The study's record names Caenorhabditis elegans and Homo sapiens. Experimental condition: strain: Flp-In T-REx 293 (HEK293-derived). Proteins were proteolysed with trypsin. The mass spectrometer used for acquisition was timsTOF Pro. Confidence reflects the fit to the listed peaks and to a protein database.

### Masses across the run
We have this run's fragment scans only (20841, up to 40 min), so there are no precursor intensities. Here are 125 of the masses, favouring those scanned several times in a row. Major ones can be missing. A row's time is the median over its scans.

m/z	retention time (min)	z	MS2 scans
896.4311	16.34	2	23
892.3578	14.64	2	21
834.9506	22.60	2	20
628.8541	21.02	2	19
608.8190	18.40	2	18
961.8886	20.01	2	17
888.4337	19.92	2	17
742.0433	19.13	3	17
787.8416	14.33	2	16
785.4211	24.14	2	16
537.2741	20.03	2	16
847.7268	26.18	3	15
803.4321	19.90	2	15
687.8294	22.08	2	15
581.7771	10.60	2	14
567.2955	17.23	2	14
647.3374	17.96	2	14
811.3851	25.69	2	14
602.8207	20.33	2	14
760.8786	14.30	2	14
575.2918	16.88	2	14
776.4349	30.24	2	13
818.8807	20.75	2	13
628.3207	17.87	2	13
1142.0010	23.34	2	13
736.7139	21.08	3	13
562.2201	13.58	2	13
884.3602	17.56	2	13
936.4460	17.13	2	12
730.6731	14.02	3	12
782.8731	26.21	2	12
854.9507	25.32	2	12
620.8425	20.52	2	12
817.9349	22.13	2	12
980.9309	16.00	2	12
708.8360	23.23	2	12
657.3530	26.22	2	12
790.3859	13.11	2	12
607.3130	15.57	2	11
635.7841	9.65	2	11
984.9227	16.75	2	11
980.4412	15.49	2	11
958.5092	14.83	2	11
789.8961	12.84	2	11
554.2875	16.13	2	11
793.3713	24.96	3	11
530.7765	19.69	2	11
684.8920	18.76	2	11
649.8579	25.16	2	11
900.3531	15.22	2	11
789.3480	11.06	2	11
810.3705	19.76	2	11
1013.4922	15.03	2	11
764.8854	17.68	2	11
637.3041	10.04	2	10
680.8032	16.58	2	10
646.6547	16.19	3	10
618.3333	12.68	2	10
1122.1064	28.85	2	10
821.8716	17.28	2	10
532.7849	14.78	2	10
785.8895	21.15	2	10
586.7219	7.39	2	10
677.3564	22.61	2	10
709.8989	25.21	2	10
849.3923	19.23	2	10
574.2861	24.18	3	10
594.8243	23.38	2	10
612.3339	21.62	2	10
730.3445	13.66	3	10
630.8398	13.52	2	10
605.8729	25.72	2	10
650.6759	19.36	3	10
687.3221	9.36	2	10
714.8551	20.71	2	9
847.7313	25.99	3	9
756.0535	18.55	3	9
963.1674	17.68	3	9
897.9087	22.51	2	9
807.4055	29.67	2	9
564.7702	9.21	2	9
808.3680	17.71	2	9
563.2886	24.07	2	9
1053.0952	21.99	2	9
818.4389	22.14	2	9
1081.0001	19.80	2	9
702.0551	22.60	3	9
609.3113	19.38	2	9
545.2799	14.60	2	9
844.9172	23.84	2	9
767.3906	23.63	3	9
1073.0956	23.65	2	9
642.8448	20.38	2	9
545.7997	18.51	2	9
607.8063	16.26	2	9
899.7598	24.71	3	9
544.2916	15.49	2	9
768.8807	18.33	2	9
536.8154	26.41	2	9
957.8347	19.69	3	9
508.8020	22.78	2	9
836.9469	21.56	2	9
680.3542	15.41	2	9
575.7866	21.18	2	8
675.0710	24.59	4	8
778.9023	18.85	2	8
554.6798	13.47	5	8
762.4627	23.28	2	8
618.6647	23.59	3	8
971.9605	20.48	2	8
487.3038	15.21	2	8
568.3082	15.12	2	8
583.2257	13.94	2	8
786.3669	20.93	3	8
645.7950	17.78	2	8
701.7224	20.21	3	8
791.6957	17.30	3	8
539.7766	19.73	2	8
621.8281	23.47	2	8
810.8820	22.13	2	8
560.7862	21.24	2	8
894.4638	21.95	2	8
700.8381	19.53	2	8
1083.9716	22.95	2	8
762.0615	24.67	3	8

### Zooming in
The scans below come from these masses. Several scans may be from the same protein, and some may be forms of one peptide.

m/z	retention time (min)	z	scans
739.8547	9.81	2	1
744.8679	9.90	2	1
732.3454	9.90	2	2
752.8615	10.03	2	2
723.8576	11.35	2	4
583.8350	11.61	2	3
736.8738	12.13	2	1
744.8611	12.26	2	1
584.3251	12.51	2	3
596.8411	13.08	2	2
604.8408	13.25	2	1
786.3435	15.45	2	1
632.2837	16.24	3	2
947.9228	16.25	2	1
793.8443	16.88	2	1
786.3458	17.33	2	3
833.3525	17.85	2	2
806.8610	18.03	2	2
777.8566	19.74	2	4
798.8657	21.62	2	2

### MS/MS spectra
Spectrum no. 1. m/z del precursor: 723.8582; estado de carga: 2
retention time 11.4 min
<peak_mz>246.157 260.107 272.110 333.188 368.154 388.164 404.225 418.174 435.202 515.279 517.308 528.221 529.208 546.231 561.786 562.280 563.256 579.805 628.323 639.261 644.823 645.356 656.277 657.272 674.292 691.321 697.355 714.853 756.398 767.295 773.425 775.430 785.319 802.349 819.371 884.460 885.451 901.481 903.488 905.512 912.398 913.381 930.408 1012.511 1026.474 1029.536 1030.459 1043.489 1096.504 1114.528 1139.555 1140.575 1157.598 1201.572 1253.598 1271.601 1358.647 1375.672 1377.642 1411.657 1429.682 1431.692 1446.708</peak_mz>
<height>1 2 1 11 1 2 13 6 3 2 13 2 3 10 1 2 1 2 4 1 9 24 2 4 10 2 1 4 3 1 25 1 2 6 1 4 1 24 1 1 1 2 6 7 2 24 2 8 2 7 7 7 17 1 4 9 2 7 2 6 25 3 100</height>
Peptide candidates:
1) ASMQQQQQLASAR	99%
Source protein: Chromatin target of PRMT1 protein (CHTOP, Q9Y3Y2, Homo sapiens)
Peak annotations: 246.157 = y2, 260.107 = internal MQ, 333.188 = y3, 388.164 = internal MQQ, 404.225 = y4, 418.174 = b4, 515.279 = y9(2+), 517.308 = y5, 528.221 = b5-18, 529.208 = b5-17, 546.231 = b5, 644.823 = y11(2+), 656.277 = b6-18, 657.272 = b6-17, 674.292 = b6, 714.853 = p-18(2+), 756.398 = y7-17, 773.425 = y7, 785.319 = b7-17, 802.349 = b7, 884.460 = y8-17, 901.481 = y8, 912.398 = b8-18, 913.381 = b8-17, 930.408 = b8, 1012.511 = y9-17, 1026.474 = b9-17, 1029.536 = y9, 1043.489 = b9, 1114.528 = b10, 1140.575 = y10-17, 1157.598 = y10, 1201.572 = b11, 1271.601 = y11-17, 1358.647 = y12-17, 1375.672 = y12, 1446.708 = p

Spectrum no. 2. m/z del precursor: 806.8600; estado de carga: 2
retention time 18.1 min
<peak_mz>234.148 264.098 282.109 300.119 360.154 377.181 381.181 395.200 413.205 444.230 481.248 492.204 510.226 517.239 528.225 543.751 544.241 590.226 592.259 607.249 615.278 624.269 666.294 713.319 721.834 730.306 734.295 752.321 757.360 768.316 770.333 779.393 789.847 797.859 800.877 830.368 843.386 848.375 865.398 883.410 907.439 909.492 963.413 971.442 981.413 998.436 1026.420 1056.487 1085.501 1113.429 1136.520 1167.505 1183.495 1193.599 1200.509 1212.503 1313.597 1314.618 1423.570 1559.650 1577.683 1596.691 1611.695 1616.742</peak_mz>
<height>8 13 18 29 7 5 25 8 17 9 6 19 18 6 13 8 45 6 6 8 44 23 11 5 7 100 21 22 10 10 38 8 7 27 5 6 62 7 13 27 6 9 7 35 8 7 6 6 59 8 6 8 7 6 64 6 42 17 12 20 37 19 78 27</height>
Peptide candidates:
1) (+42.01)-EQLDNQLDAYM(+15.99)SK	80%
Source protein: Chromatin target of PRMT1 protein (CHTOP, Q9Y3Y2, Homo sapiens), if the peptide is right
Peak annotations: 234.148 = y2, 282.109 = b2-18, 300.119 = b2, 381.181 = y3, 395.200 = b3-18, 413.205 = b3, 510.226 = b4-18, 528.225 = b4, 544.241 = y4, 592.259 = y10-17(2+), 615.278 = y5, 624.269 = b5-18, 730.306 = y6, 752.321 = b6-18, 770.333 = b6, 779.393 = y7-64, 797.859 = p-18(2+), 843.386 = y7, 865.398 = b7-18, 883.410 = b7, 971.442 = y8, 981.413 = b8-17, 998.436 = b8, 1085.501 = y9, 1136.520 = y10-64, 1183.495 = y10-17, 1200.509 = y10, 1313.597 = y11

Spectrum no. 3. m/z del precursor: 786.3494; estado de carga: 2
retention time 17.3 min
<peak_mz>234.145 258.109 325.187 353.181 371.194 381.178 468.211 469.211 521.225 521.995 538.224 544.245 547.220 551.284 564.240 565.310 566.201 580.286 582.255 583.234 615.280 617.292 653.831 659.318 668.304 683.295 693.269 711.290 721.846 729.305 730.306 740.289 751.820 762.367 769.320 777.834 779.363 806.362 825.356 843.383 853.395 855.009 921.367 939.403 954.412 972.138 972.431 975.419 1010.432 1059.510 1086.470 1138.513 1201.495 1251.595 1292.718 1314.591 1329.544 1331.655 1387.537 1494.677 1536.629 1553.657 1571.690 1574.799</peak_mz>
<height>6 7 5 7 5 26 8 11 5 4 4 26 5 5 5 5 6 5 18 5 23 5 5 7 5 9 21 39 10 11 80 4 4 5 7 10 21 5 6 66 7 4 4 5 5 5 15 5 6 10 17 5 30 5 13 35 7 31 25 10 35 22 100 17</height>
Peptide candidates:
1) EQLDNQ(+0.98)LDAYM(+15.99)SK	98%
Source protein: Chromatin target of PRMT1 protein (CHTOP, Q9Y3Y2, Homo sapiens)
Peak annotations: 234.145 = y2, 258.109 = b2, 353.181 = b3-18, 371.194 = b3, 381.178 = y3, 468.211 = b4-18, 544.245 = y4, 551.284 = y5-64, 582.255 = b5-18, 583.234 = b5-17, 615.280 = y5, 711.290 = b6-18, 729.305 = b6, 730.306 = y6, 777.834 = p-17(2+), 825.356 = b7-17, 843.383 = y7, 939.403 = b8-18, 954.412 = y8-18, 972.431 = y8, 1010.432 = b9-18, 1086.470 = y9, 1201.495 = y10, 1314.591 = y11, 1571.690 = p

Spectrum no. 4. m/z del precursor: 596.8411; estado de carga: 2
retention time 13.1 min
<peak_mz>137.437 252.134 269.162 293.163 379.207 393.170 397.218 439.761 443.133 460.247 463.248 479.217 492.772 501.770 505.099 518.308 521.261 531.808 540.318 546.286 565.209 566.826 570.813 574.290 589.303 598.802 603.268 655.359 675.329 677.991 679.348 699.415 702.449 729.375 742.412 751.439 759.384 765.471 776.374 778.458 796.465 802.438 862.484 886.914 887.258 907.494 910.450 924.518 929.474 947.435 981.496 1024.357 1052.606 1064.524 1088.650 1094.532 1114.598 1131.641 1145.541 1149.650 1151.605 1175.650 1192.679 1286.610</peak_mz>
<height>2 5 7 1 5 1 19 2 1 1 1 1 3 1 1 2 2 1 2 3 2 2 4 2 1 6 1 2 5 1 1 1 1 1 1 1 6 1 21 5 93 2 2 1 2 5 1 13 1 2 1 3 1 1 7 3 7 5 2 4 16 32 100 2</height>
Peptide candidates:
1) (+26.02)-NKQPTPVNIR	35%
Source protein: Chromatin target of PRMT1 protein (CHTOP, Q9Y3Y2, Homo sapiens), if the peptide is right
Peak annotations: 252.134 = b2-17, 269.162 = b2, 379.207 = b3-18, 397.218 = b3, 518.308 = y9-17(2+), 699.415 = y6, 778.458 = y7-18, 796.465 = y7, 907.494 = y8-17, 924.518 = y8, 1052.606 = y9, 1192.679 = p

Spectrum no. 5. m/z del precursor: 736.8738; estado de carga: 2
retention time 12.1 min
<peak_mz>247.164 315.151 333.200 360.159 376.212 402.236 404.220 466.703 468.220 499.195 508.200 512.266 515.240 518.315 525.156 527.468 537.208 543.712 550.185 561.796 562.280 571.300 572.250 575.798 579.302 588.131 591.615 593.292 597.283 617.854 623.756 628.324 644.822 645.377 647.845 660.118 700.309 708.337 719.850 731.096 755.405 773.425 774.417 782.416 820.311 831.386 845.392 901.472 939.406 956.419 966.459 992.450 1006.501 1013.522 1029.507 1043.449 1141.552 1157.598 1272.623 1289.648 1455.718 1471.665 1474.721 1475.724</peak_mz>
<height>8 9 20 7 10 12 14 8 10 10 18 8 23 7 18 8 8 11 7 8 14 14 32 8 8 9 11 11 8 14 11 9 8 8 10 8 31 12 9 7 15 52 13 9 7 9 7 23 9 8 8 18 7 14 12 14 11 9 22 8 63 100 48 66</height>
Against scan 1, the neutral mass is about 26.03 Da heavier. The peaks in common include that scan's y4, y7, y8, y10 and y11(2+). Shifted by that mass: that scan's b5 to 572.250, b6 to 700.309, b8 to 956.419.
Peptide candidates:
1) (+26.02)-ASMQQQQQLASAR	80%
Source protein: Chromatin target of PRMT1 protein (CHTOP, Q9Y3Y2, Homo sapiens), if the peptide is right
Peak annotations: 404.220 = y4, 572.250 = b5, 579.302 = y10(2+), 644.822 = y11(2+), 645.377 = y6, 700.309 = b6, 755.405 = y7-18, 773.425 = y7, 901.472 = y8, 939.406 = b8-17, 956.419 = b8, 1157.598 = y10

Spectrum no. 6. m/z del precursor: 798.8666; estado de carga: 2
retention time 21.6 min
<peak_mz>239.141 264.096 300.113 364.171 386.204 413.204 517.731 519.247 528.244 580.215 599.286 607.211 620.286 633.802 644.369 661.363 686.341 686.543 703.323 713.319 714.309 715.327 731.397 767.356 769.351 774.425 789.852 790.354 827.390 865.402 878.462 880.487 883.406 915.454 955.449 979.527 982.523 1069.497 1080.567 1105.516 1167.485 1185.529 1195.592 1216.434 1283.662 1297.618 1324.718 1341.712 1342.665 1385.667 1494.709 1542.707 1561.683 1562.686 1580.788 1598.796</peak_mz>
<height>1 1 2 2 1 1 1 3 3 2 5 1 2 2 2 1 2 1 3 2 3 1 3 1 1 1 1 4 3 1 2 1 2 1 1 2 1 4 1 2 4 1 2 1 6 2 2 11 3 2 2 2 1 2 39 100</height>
Peptide candidates:
1) (+42.01)-EQLDNQLDAYMSK	40%
Source protein: Chromatin target of PRMT1 protein (CHTOP, Q9Y3Y2, Homo sapiens), if the peptide is right
Peak annotations: 300.113 = b2, 413.204 = b3, 528.244 = y4, 599.286 = y5, 714.309 = y6, 789.852 = p-18(2+), 790.354 = p-17(2+), 827.390 = y7, 865.402 = b7-18, 883.406 = b7, 955.449 = y8, 1069.497 = b9, 1167.485 = y10-17, 1297.618 = y11

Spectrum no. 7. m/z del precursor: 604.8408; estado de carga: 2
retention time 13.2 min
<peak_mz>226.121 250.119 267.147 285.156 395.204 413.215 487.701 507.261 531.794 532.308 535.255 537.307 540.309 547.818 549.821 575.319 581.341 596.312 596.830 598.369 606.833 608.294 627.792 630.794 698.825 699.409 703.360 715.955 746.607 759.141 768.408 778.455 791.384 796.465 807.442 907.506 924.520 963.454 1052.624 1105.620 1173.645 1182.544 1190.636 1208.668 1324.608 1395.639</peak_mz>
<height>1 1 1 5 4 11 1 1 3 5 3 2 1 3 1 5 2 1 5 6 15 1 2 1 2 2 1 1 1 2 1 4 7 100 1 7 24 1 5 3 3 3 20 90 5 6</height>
Peptide candidates:
1) (+42.01)-NKQPTPVNIR	80%
Source protein: Chromatin target of PRMT1 protein (CHTOP, Q9Y3Y2, Homo sapiens), if the peptide is right
Peak annotations: 226.121 = internal QP, 267.147 = b2-18, 285.156 = b2, 395.204 = b3-18, 413.215 = b3, 581.341 = y5-17, 598.369 = y5, 699.409 = y6, 778.455 = y7-18, 796.465 = y7, 807.442 = b7, 907.506 = y8-17, 924.520 = y8, 1052.624 = y9, 1208.668 = p

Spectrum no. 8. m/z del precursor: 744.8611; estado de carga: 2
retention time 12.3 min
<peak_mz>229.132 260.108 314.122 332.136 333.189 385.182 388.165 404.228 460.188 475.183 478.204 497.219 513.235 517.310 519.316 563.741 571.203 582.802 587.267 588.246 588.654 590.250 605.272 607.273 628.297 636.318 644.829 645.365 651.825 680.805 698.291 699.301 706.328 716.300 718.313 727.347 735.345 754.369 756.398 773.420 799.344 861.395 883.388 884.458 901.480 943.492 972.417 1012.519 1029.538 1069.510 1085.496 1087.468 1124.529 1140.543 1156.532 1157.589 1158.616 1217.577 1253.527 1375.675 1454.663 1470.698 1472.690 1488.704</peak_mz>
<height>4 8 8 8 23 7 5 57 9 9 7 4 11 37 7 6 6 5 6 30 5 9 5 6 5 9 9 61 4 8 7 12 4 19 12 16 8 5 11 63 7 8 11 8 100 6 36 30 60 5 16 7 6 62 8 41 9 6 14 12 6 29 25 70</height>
Relative to scan 1, the neutral mass is about 42.01 Da heavier. The peaks in common include scan 1's y4, y5, y7, y8, y9, y10, y11(2+) and y12. Moved by the same mass: scan 1's b4 to 460.188, b5 to 588.246, b6 to 716.300, b8 to 972.417, b9 to 1085.496.
Peptide candidates:
1) (+42.01)-ASMQQQQQLASAR	80%
Source protein: Chromatin target of PRMT1 protein (CHTOP, Q9Y3Y2, Homo sapiens), if the peptide is right
Peak annotations: 229.132 = y2-17, 314.122 = b3-18, 333.189 = y3, 385.182 = internal QQQ, 388.165 = internal MQQ, 404.228 = y4, 460.188 = b4, 517.310 = y5, 588.246 = b5, 636.318 = y11-17(2+), 644.829 = y11(2+), 645.365 = y6, 698.291 = b6-18, 716.300 = b6, 756.398 = y7-17, 773.420 = y7, 884.458 = y8-17, 901.480 = y8, 972.417 = b8, 1012.519 = y9-17, 1029.538 = y9, 1085.496 = b9, 1156.532 = b10, 1157.589 = y10, 1375.675 = y12

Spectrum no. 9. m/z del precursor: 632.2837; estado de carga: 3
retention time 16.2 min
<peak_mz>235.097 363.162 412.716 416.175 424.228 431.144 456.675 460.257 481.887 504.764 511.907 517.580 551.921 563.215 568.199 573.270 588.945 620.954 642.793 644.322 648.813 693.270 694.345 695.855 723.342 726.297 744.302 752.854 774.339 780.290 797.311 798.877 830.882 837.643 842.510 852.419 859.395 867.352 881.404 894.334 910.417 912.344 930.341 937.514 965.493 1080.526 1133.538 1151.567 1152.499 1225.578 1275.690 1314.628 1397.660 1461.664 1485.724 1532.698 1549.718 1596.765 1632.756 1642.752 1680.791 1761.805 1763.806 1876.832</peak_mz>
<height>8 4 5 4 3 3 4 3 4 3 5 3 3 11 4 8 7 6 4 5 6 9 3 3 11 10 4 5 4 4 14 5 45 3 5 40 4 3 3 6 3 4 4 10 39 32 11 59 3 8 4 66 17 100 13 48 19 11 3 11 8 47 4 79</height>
Peptide candidates:
1) TKGHLDAELDAYM(+15.99)AQTD	99%
Source protein: Chromatin target of PRMT1 protein (CHTOP, Q9Y3Y2, Homo sapiens)
Peak annotations: 416.175 = y4-18, 424.228 = b4, 563.215 = y5-18, 648.813 = b12-18(2+), 797.311 = y7-18, 830.882 = b15(2+), 852.419 = b8, 881.404 = b16(2+), 912.344 = y8-18, 930.341 = y8, 965.493 = b9, 1080.526 = b10, 1151.567 = b11, 1314.628 = b12, 1397.660 = b13-64, 1461.664 = b13, 1532.698 = b14, 1596.765 = b15-64, 1642.752 = b15-18, 1761.805 = b16

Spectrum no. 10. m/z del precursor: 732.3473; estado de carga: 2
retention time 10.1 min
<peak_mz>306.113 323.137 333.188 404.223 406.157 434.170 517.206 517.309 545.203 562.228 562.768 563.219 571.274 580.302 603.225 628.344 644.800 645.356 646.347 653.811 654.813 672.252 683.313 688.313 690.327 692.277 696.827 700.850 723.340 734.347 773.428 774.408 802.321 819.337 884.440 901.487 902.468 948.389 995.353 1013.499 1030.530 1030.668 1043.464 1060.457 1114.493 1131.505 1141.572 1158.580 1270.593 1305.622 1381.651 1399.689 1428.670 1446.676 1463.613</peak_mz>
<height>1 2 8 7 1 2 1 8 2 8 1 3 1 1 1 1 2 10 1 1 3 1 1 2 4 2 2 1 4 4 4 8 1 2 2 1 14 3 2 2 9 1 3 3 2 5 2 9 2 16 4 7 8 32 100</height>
Against scan 1, this peptide measures about 16.98 Da heavier. Shared peaks include scan 1's y3, y4 and y5. Moved by the same mass: scan 1's b7 to 819.337, b9 to 1060.457, b10 to 1131.505.
Peptide candidates:
1) ASM(+15.99)QQQQ(+0.98)QLASAR	75%
2) ASM(+15.99)QQQ(+0.98)QQLASAR	15%
3) ASM(+15.99)QQQQQ(+0.98)LASAR	5%
Source protein: Chromatin target of PRMT1 protein (CHTOP, Q9Y3Y2, Homo sapiens)
Peak annotations, taking the likeliest candidate: 306.113 = b3, 333.188 = y3, 404.223 = y4, 434.170 = b4, 517.309 = y5, 545.203 = b5-17, 562.228 = b5, 571.274 = y10-17(2+), 628.344 = y6-17, 644.800 = y11-17(2+), 645.356 = y6, 688.313 = y12-17(2+), 696.827 = y12(2+), 723.340 = p-18(2+), 774.408 = y7, 819.337 = b7, 902.468 = y8, 1013.499 = y9-17, 1030.530 = y9, 1043.464 = b9-17, 1060.457 = b9, 1114.493 = b10-17, 1131.505 = b10, 1141.572 = y10-17, 1158.580 = y10, 1305.622 = y11

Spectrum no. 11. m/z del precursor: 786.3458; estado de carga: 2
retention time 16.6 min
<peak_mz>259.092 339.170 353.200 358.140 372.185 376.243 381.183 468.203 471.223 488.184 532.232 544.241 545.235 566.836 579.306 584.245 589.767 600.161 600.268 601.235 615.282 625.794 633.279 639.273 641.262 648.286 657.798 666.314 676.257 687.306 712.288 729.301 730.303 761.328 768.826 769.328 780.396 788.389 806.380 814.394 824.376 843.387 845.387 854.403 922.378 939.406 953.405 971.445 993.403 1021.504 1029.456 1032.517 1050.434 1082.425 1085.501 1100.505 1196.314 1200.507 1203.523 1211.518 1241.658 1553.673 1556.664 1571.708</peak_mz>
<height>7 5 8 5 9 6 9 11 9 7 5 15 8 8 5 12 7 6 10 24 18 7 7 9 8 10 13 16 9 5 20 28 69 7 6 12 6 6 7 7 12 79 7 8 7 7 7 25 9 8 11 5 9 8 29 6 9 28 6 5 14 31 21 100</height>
The same precursor as scan 3. A modification may sit on another residue here, which would move the fragments between the two sites. Recurring here: that scan's b6, y3, y4, y5, y6 and y7.
Peptide candidates:
1) EQ(+0.98)LDNQLDAYM(+15.99)SK	98%
Source protein: Chromatin target of PRMT1 protein (CHTOP, Q9Y3Y2, Homo sapiens)
Peak annotations: 259.092 = b2, 381.183 = y3, 544.241 = y4, 601.235 = b5, 615.282 = y5, 648.286 = y11-18(2+), 712.288 = b6-17, 729.301 = b6, 730.303 = y6, 824.376 = b7-18, 843.387 = y7, 939.406 = b8-18, 971.445 = y8, 1085.501 = y9, 1200.507 = y10

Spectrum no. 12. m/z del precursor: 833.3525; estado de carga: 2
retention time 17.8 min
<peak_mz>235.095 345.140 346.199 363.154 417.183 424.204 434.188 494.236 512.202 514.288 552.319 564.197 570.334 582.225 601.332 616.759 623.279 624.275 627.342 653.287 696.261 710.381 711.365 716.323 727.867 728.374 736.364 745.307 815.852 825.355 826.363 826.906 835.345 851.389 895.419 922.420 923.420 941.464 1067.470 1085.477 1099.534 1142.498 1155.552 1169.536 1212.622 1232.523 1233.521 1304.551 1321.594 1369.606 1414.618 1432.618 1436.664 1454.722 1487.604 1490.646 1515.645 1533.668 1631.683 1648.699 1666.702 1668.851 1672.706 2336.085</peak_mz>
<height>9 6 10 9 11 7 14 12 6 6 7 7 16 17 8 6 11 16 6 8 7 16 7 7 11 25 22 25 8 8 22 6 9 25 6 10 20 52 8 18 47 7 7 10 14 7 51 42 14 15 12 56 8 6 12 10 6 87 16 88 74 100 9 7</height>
Compared with scan 9, the neutral mass is about 229.14 Da lighter. Moved by the same mass: that scan's b8 to 623.279 (b6 here), b9 to 736.364 (b7 here), b10 to 851.389 (b8 here), b11 to 922.420 (b9 here), b12 to 1085.477 (b10 here).
Peptide candidates:
1) GHLDAELDAYM(+15.99)AQTD	99%
Source protein: Chromatin target of PRMT1 protein (CHTOP, Q9Y3Y2, Homo sapiens)
Peak annotations: 235.095 = y2, 345.140 = y3-18, 363.154 = y3, 434.188 = y4, 494.236 = b5, 564.197 = y5-17, 616.759 = b11(2+), 623.279 = b6, 716.323 = b13(2+), 736.364 = b7, 851.389 = b8, 922.420 = b9, 1067.470 = b10-18, 1085.477 = b10, 1232.523 = b11, 1414.618 = b13-17, 1515.645 = b14-17

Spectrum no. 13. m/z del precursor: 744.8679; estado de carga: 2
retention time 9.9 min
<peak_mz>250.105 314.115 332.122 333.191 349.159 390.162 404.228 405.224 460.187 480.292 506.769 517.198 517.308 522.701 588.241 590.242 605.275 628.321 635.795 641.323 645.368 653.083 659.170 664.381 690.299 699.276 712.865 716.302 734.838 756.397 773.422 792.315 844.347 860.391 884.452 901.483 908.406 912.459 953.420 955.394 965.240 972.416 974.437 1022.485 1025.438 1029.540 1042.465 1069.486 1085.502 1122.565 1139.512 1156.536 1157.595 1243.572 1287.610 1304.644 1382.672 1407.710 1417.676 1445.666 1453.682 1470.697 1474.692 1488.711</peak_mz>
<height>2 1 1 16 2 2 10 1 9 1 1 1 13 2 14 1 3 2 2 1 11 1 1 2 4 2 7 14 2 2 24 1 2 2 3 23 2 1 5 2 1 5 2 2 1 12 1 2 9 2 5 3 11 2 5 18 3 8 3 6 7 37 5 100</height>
Compared with scan 1, this peptide measures about 42.02 Da heavier. The peaks in common include scan 1's y3, y4, y5, y7, y8, y9 and y10. Shifted by that mass: that scan's b4 to 460.187, b5 to 588.241, b6 to 716.302, b8 to 972.416, b9 to 1085.502.
Peptide candidates:
1) (+26.02)-ASM(+15.99)QQQQQLASAR	80%
Source protein: Chromatin target of PRMT1 protein (CHTOP, Q9Y3Y2, Homo sapiens), if the peptide is right
Peak annotations: 314.115 = b3-18, 332.122 = b3, 333.191 = y3, 404.228 = y4, 460.187 = b4, 506.769 = y9-17(2+), 517.308 = y5, 588.241 = b5, 645.368 = y6, 699.276 = b6-17, 712.865 = p-64(2+), 716.302 = b6, 756.397 = y7-17, 773.422 = y7, 844.347 = b7, 884.452 = y8-17, 901.483 = y8, 955.394 = b8-17, 972.416 = b8, 1029.540 = y9, 1085.502 = b9, 1139.512 = b10-17, 1156.536 = b10, 1157.595 = y10, 1243.572 = b11, 1287.610 = y11-17, 1304.644 = y11, 1488.711 = p

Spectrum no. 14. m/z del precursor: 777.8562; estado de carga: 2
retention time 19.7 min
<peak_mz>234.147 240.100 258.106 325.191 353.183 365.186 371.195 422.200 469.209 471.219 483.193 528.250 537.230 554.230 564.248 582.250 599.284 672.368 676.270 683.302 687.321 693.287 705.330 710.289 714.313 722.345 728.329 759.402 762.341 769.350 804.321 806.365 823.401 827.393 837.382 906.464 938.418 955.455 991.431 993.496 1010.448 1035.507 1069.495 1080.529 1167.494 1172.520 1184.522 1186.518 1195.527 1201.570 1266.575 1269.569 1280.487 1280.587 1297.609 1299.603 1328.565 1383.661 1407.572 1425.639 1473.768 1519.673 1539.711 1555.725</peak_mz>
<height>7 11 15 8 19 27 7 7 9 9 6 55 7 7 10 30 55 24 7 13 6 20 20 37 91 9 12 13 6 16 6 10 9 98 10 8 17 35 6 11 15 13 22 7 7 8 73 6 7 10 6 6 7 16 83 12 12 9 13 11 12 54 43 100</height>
Against scan 3, this peptide measures about 16.99 Da lighter. Recurring here: that scan's b2, b3 and y2. Moved by the same mass: scan 3's y8 to 955.455, y9 to 1069.495, y10 to 1184.522, y11 to 1297.609.
Peptide candidates:
1) EQLDNQLDAYMSK	99%
Source protein: Chromatin target of PRMT1 protein (CHTOP, Q9Y3Y2, Homo sapiens)
Peak annotations: 234.147 = y2, 240.100 = b2-18, 258.106 = b2, 353.183 = b3-18, 365.186 = y3, 371.195 = b3, 471.219 = internal QLDN, 528.250 = y4, 582.250 = b5-18, 599.284 = y5, 714.313 = y6, 728.329 = b6, 769.350 = p-17(2+), 823.401 = b7-18, 827.393 = y7, 938.418 = b8-18, 955.455 = y8, 1010.448 = b9-17, 1069.495 = y9, 1167.494 = y10-17, 1172.520 = b10-18, 1184.522 = y10, 1280.587 = y11-17, 1297.609 = y11

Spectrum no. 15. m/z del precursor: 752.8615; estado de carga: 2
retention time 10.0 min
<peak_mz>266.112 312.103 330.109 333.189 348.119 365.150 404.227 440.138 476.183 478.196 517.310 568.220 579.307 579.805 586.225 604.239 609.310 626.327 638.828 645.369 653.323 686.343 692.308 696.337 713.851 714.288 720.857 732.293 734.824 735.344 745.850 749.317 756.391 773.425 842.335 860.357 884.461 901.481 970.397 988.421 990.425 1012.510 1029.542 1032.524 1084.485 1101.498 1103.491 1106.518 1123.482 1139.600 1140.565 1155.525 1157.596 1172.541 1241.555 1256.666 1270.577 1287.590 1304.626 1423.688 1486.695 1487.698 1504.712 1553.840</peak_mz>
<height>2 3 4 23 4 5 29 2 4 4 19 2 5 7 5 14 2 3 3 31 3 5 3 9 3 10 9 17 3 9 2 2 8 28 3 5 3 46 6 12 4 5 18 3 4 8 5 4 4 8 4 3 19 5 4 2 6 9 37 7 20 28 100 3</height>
Compared with scan 1, this peptide measures about 58.01 Da heavier. Shared peaks include that scan's y3, y4, y5, y7, y8, y9 and y10. Moved by the same mass: that scan's b4 to 476.183, b5 to 604.239, b6 to 732.293, b7 to 860.357, b8 to 988.421.
Peptide candidates:
1) (+42.01)-ASM(+15.99)QQQQQLASAR	85%
Source protein: Chromatin target of PRMT1 protein (CHTOP, Q9Y3Y2, Homo sapiens)
Peak annotations: 330.109 = b3-18, 333.189 = y3, 348.119 = b3, 404.227 = y4, 476.183 = b4, 517.310 = y5, 579.307 = y10(2+), 579.805 = y10(2+)+i, 586.225 = b5-18, 604.239 = b5, 645.369 = y6, 696.337 = y12(2+), 714.288 = b6-18, 732.293 = b6, 756.391 = y7-17, 773.425 = y7, 842.335 = b7-18, 860.357 = b7, 884.461 = y8-17, 901.481 = y8, 970.397 = b8-18, 988.421 = b8, 1012.510 = y9-17, 1029.542 = y9, 1084.485 = b9-17, 1101.498 = b9, 1139.600 = y10-18, 1140.565 = y10-17, 1155.525 = b10-17, 1157.596 = y10, 1172.541 = b10, 1241.555 = b11-18, 1287.590 = y11-17, 1304.626 = y11, 1504.712 = p

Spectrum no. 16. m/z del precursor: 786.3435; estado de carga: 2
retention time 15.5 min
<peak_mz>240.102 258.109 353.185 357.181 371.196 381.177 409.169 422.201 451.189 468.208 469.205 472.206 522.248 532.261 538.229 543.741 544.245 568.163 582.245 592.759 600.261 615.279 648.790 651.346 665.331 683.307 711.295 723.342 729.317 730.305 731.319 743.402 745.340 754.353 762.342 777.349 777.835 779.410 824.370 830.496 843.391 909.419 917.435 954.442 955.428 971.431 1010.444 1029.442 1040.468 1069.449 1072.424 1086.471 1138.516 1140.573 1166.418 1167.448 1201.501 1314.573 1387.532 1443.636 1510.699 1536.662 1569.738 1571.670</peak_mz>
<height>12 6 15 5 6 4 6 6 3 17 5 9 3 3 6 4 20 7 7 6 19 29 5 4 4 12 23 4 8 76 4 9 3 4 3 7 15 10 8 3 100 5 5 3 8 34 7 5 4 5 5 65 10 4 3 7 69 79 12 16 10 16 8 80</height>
The same precursor as scan 11. A modification may sit on another residue here, which would move the fragments between the two sites. Recurring here: that scan's b6, y3, y4, y5, y6 and y7.
Peptide candidates:
1) EQLDNQ(+0.98)LDAYM(+15.99)SK	80%
2) EQLDN(+0.98)QLDAYM(+15.99)SK	20%
Source protein: Chromatin target of PRMT1 protein (CHTOP, Q9Y3Y2, Homo sapiens)
Peak annotations, taking the likeliest candidate: 240.102 = b2-18, 258.109 = b2, 353.185 = b3-18, 371.196 = b3, 381.177 = y3, 422.201 = y7(2+), 468.208 = b4-18, 472.206 = internal LDNQ(+0.98), 543.741 = y9(2+), 544.245 = y4, 582.245 = b5-18, 600.261 = b5, 615.279 = y5, 648.790 = y11-18(2+), 711.295 = b6-18, 729.317 = b6, 730.305 = y6, 777.349 = p-18(2+), 777.835 = p-17(2+), 824.370 = b7-18, 843.391 = y7, 954.442 = y8-18, 1010.444 = b9-18, 1069.449 = y9-17, 1086.471 = y9, 1201.501 = y10, 1314.573 = y11

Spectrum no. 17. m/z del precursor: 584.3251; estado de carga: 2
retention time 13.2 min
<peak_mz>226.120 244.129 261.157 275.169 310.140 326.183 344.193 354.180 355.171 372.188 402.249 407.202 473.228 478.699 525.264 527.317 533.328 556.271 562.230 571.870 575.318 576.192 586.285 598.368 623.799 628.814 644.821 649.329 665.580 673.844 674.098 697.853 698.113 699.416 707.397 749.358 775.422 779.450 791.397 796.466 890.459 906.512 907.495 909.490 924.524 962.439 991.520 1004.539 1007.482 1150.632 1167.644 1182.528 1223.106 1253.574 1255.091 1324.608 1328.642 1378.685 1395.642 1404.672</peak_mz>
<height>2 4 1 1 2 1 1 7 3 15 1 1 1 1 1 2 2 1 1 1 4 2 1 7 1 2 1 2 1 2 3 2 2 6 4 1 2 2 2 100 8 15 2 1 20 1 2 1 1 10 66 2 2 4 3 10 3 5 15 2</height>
Peptide candidates:
1) N(+0.98)KQPTPVNIR	90%
Source protein: Chromatin target of PRMT1 protein (CHTOP, Q9Y3Y2, Homo sapiens)
Peak annotations: 226.120 = b2-18, 244.129 = b2, 344.193 = a3, 354.180 = b3-18, 372.188 = b3, 402.249 = y3, 575.318 = p-18(2+), 598.368 = y5, 649.329 = b6-18, 699.416 = y6, 796.466 = y7, 906.512 = y8-18, 907.495 = y8-17, 924.524 = y8, 1167.644 = p

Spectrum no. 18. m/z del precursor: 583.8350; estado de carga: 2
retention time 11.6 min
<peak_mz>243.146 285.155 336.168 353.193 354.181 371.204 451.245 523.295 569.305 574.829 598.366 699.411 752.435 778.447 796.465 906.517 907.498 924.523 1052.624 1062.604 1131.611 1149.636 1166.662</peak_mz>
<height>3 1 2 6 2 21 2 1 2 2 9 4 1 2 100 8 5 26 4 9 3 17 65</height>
Compared with scan 17, the neutral mass is about 0.98 Da lighter. Shared peaks include scan 17's y5, y6, y7 and y8. Moved by the same mass: that scan's b2 to 243.146, b3 to 371.204.
Peptide candidates:
1) NKQPTPVNIR	99%
Source protein: Chromatin target of PRMT1 protein (CHTOP, Q9Y3Y2, Homo sapiens)
Peak annotations: 243.146 = b2, 285.155 = b5(2+), 353.193 = b3-18, 354.181 = b3-17, 371.204 = b3, 569.305 = b5, 574.829 = p-18(2+), 598.366 = y5, 699.411 = y6, 778.447 = y7-18, 796.465 = y7, 906.517 = y8-18, 907.498 = y8-17, 924.523 = y8, 1052.624 = y9, 1166.662 = p

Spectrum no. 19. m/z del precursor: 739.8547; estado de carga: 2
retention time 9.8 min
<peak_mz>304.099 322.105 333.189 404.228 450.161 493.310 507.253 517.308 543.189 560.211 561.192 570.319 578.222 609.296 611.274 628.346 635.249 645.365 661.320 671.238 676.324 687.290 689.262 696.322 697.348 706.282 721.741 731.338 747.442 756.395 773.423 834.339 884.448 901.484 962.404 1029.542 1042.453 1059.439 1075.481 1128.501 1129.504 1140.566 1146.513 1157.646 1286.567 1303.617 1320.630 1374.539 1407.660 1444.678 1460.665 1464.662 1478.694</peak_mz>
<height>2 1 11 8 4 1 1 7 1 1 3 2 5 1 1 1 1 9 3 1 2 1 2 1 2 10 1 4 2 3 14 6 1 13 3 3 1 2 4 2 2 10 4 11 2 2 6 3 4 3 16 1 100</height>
Relative to scan 1, the neutral mass is about 31.99 Da heavier. Shared peaks include scan 1's y3, y4, y5, y7, y8 and y9. Shifted by that mass: that scan's b4 to 450.161, b5 to 578.222, b6 to 706.282, b7 to 834.339, b8 to 962.404.
Peptide candidates:
1) ASM(+31.99)QQQQQLASAR	90%
Source protein: Chromatin target of PRMT1 protein (CHTOP, Q9Y3Y2, Homo sapiens)
Peak annotations: 304.099 = b3-18, 322.105 = b3, 333.189 = y3, 404.228 = y4, 450.161 = b4, 517.308 = y5, 560.211 = b5-18, 561.192 = b5-17, 578.222 = b5, 628.346 = y6-17, 645.365 = y6, 689.262 = b6-17, 706.282 = b6, 731.338 = p-17(2+), 756.395 = y7-17, 773.423 = y7, 834.339 = b7, 884.448 = y8-17, 901.484 = y8, 962.404 = b8, 1029.542 = y9, 1075.481 = b9, 1128.501 = b10-18, 1129.504 = b10-17, 1140.566 = y10-17, 1146.513 = b10, 1286.567 = b12-18, 1303.617 = y11-17, 1320.630 = y11, 1407.660 = y12, 1478.694 = p

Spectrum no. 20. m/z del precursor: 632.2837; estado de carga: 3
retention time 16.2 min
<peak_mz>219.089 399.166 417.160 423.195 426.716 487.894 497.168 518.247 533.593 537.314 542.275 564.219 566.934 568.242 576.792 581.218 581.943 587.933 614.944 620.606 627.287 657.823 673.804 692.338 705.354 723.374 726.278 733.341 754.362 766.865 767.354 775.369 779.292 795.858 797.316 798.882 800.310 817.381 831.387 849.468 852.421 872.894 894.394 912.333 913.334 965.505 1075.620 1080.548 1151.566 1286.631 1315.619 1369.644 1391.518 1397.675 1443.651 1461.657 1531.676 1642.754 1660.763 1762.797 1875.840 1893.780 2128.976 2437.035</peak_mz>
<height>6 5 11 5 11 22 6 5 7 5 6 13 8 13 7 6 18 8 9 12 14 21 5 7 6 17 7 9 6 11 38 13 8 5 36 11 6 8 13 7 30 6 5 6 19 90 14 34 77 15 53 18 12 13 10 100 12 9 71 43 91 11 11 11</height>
Same precursor as scan 9 and at about the same time. The peaks in common include that scan's b8, b9, b10, b11 and b13.
Peptide candidates:
1) TKGHLDAELDAYM(+15.99)AQTD	99%
Source protein: Chromatin target of PRMT1 protein (CHTOP, Q9Y3Y2, Homo sapiens)
Peak annotations: 417.160 = y4-17, 426.716 = b8(2+), 497.168 = internal DAYM(+15.99), 537.314 = b5, 581.218 = y5, 657.823 = b12(2+), 705.354 = b7-18, 723.374 = b7, 726.278 = y6-18, 766.865 = b14(2+), 797.316 = y7-18, 852.421 = b8, 872.894 = b16-17(2+), 912.333 = y8-18, 913.334 = y8-17, 965.505 = b9, 1080.548 = b10, 1151.566 = b11, 1397.675 = b13-64, 1443.651 = b13-18, 1461.657 = b13, 1642.754 = b15-18, 1660.763 = b15

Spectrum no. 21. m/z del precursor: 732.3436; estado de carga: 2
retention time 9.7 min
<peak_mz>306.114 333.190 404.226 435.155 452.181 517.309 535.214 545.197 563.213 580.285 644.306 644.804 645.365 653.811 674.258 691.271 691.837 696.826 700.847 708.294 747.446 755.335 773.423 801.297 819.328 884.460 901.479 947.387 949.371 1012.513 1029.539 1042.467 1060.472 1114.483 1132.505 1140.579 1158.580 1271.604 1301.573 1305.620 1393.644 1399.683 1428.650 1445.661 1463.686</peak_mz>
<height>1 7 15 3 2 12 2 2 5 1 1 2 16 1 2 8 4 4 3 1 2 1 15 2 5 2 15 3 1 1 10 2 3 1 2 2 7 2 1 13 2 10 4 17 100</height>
Relative to scan 1, this peptide measures about 16.97 Da heavier. The peaks in common include scan 1's y3, y4, y5, y7, y8 and y9. Moved by the same mass: scan 1's b4 to 435.155, b5 to 563.213, b6 to 691.271, b7 to 819.328, b8 to 947.387.
Peptide candidates:
1) ASM(+15.99)Q(+0.98)QQQQLASAR	99%
Source protein: Chromatin target of PRMT1 protein (CHTOP, Q9Y3Y2, Homo sapiens)
Peak annotations: 306.114 = b3, 333.190 = y3, 404.226 = y4, 435.155 = b4, 517.309 = y5, 535.214 = a5, 545.197 = b5-18, 563.213 = b5, 644.306 = y11-18(2+), 644.804 = y11-17(2+), 645.365 = y6, 674.258 = b6-17, 691.271 = b6, 696.826 = y12(2+), 755.335 = b7-64, 773.423 = y7, 819.328 = b7, 884.460 = y8-17, 901.479 = y8, 947.387 = b8, 1012.513 = y9-17, 1029.539 = y9, 1042.467 = b9-18, 1060.472 = b9, 1114.483 = b10-17, 1140.579 = y10-18, 1158.580 = y10, 1305.620 = y11, 1463.686 = p

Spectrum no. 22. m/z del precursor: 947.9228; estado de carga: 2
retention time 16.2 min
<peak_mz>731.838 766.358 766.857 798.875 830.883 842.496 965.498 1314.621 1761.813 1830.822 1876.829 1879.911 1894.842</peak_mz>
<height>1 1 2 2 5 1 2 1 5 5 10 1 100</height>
Same neutral mass as scan 9, at another charge and at about the same time. The peaks in common include that scan's b9, b12, b15(2+) and b16.
Peptide candidates:
1) TKGHLDAELDAYM(+15.99)AQTD	90%
Source protein: Chromatin target of PRMT1 protein (CHTOP, Q9Y3Y2, Homo sapiens)
Peak annotations: 766.857 = b14(2+), 830.883 = b15(2+), 965.498 = b9, 1314.621 = b12, 1761.813 = b16, 1894.842 = p

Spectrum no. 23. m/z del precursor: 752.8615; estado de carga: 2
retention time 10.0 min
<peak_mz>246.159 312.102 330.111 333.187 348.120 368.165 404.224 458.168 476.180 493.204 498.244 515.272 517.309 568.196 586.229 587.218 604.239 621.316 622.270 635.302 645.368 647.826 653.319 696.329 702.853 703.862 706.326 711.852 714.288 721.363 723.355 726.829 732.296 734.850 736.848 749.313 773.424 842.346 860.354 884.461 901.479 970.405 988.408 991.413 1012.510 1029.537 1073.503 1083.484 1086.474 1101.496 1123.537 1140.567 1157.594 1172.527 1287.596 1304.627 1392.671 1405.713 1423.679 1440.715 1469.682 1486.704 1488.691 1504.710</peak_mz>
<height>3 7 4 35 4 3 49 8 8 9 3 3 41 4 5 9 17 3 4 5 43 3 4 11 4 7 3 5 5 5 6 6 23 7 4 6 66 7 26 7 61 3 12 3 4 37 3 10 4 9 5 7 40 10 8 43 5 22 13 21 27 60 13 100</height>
The same precursor as scan 15 and at about the same time. Shared peaks include that scan's y5, y6, y7, y8, y9, y10, y11 and y12(2+).
Peptide candidates:
1) (+42.01)-ASM(+15.99)QQQQQLASAR	70%
Source protein: Chromatin target of PRMT1 protein (CHTOP, Q9Y3Y2, Homo sapiens), if the peptide is right
Peak annotations: 246.159 = y2, 330.111 = b3-18, 333.187 = y3, 348.120 = b3, 404.224 = y4, 458.168 = b4-18, 476.180 = b4, 515.272 = y9(2+), 517.309 = y5, 586.229 = b5-18, 587.218 = b5-17, 604.239 = b5, 645.368 = y6, 696.329 = y12(2+), 714.288 = b6-18, 732.296 = b6, 773.424 = y7, 842.346 = b7-18, 860.354 = b7, 884.461 = y8-17, 901.479 = y8, 970.405 = b8-18, 988.408 = b8, 1012.510 = y9-17, 1029.537 = y9, 1073.503 = a9, 1083.484 = b9-18, 1101.496 = b9, 1140.567 = y10-17, 1157.594 = y10, 1172.527 = b10, 1287.596 = y11-17, 1304.627 = y11, 1504.710 = p

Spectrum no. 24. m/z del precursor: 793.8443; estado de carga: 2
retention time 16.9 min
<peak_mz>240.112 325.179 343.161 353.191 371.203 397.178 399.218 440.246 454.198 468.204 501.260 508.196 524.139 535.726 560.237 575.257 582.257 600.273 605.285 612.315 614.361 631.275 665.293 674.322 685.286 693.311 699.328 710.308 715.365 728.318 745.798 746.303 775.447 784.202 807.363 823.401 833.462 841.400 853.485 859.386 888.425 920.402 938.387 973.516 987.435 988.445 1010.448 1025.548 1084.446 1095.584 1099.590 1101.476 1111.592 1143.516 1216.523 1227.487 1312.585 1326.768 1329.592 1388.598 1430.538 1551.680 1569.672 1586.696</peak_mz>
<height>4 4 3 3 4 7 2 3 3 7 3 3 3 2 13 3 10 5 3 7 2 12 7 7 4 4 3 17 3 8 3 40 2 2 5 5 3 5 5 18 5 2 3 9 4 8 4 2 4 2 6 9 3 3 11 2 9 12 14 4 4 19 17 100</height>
Against scan 14, the neutral mass is about 31.98 Da heavier. Recurring here: that scan's b6. Moved by the same mass: that scan's y4 to 560.237, y5 to 631.275, y6 to 746.303, y7 to 859.386, y8 to 987.435.
Peptide candidates:
1) EQLDNQLDAYM(+31.99)SK	90%
Source protein: Chromatin target of PRMT1 protein (CHTOP, Q9Y3Y2, Homo sapiens)
Peak annotations: 343.161 = internal LDN, 397.178 = y3, 468.204 = b4-18, 560.237 = y4, 582.257 = b5-18, 600.273 = b5, 631.275 = y5, 665.293 = y11(2+), 710.308 = b6-18, 728.318 = b6, 746.303 = y6, 823.401 = b7-18, 841.400 = b7, 859.386 = y7, 987.435 = y8, 1010.448 = b9-17, 1084.446 = y9-17, 1101.476 = y9, 1216.523 = y10, 1312.585 = y11-17, 1329.592 = y11, 1586.696 = p

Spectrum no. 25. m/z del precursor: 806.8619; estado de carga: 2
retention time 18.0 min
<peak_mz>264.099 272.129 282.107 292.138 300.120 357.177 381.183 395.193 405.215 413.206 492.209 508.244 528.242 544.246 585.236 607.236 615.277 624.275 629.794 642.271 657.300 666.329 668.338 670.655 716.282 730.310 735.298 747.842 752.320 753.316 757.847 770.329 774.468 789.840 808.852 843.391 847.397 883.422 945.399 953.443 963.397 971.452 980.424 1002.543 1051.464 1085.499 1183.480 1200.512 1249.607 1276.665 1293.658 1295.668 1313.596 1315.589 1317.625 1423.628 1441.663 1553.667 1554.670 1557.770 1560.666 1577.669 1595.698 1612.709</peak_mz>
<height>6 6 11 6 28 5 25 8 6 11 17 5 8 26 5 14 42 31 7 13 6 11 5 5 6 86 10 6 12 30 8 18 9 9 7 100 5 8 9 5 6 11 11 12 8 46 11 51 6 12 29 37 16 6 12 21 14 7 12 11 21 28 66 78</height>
Relative to scan 3, this peptide measures about 41.03 Da heavier. The peaks in common include that scan's y3, y4, y5, y6 and y7. Moved by the same mass: that scan's b6 to 770.329.
Peptide candidates:
1) (+42.01)-EQLDNQLDAYM(+15.99)SK	80%
Source protein: Chromatin target of PRMT1 protein (CHTOP, Q9Y3Y2, Homo sapiens), if the peptide is right
Peak annotations: 272.129 = a2, 282.107 = b2-18, 300.120 = b2, 357.177 = internal QLD, 381.183 = y3, 395.193 = b3-18, 413.206 = b3, 544.246 = y4, 615.277 = y5, 642.271 = b5, 657.300 = y11(2+), 730.310 = y6, 752.320 = b6-18, 753.316 = b6-17, 770.329 = b6, 843.391 = y7, 883.422 = b7, 953.443 = y8-18, 971.452 = y8, 980.424 = b8-18, 1051.464 = b9-18, 1085.499 = y9, 1183.480 = y10-17, 1200.512 = y10, 1249.607 = y11-64, 1313.596 = y11, 1315.589 = b11-64, 1423.628 = y12-18, 1441.663 = y12, 1612.709 = p

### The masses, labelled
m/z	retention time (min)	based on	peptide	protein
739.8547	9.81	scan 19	ASM(+31.99)QQQQQLASAR	CHTOP
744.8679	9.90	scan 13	(+26.02)-ASM(+15.99)QQQQQLASAR (uncertain)	CHTOP, if the peptide is right
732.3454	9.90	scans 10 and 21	ASM(+15.99)Q(+0.98)QQQQLASAR	CHTOP
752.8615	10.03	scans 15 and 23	(+42.01)-ASM(+15.99)QQQQQLASAR	CHTOP
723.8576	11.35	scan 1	ASMQQQQQLASAR	CHTOP
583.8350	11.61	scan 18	NKQPTPVNIR	CHTOP
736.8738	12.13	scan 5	(+26.02)-ASMQQQQQLASAR (uncertain)	CHTOP, if the peptide is right
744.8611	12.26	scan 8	(+42.01)-ASMQQQQQLASAR (uncertain)	CHTOP, if the peptide is right
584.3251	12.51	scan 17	N(+0.98)KQPTPVNIR	CHTOP
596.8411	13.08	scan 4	(+26.02)-NKQPTPVNIR (only a guess)	CHTOP, if the peptide is right
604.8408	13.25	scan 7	(+42.01)-NKQPTPVNIR (uncertain)	CHTOP, if the peptide is right
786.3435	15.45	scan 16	EQLDNQ(+0.98)LDAYM(+15.99)SK (site uncertain)	CHTOP
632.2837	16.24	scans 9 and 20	TKGHLDAELDAYM(+15.99)AQTD	CHTOP
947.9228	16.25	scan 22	TKGHLDAELDAYM(+15.99)AQTD	CHTOP
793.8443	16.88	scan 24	EQLDNQLDAYM(+31.99)SK	CHTOP
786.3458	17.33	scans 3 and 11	EQ(+0.98)LDNQLDAYM(+15.99)SK	CHTOP
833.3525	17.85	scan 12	GHLDAELDAYM(+15.99)AQTD	CHTOP
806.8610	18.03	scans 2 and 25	(+42.01)-EQLDNQLDAYM(+15.99)SK (uncertain)	CHTOP, if the peptide is right
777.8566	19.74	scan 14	EQLDNQLDAYMSK	CHTOP
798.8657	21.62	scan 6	(+42.01)-EQLDNQLDAYMSK (only a guess)	CHTOP, if the peptide is right

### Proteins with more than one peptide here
- Scans 1, 3, 9, 10, 11, 12, 14, 15, 16, 17, 18, 19, 20, 21, 22 and 24: 5 peptides of Chromatin target of PRMT1 protein (CHTOP, Q9Y3Y2, Homo sapiens). These scans cover residues 29-51 and 214-243 of its 248 residues. Scans 2, 4, 5, 6, 7, 8, 13, 23 and 25 may belong here too.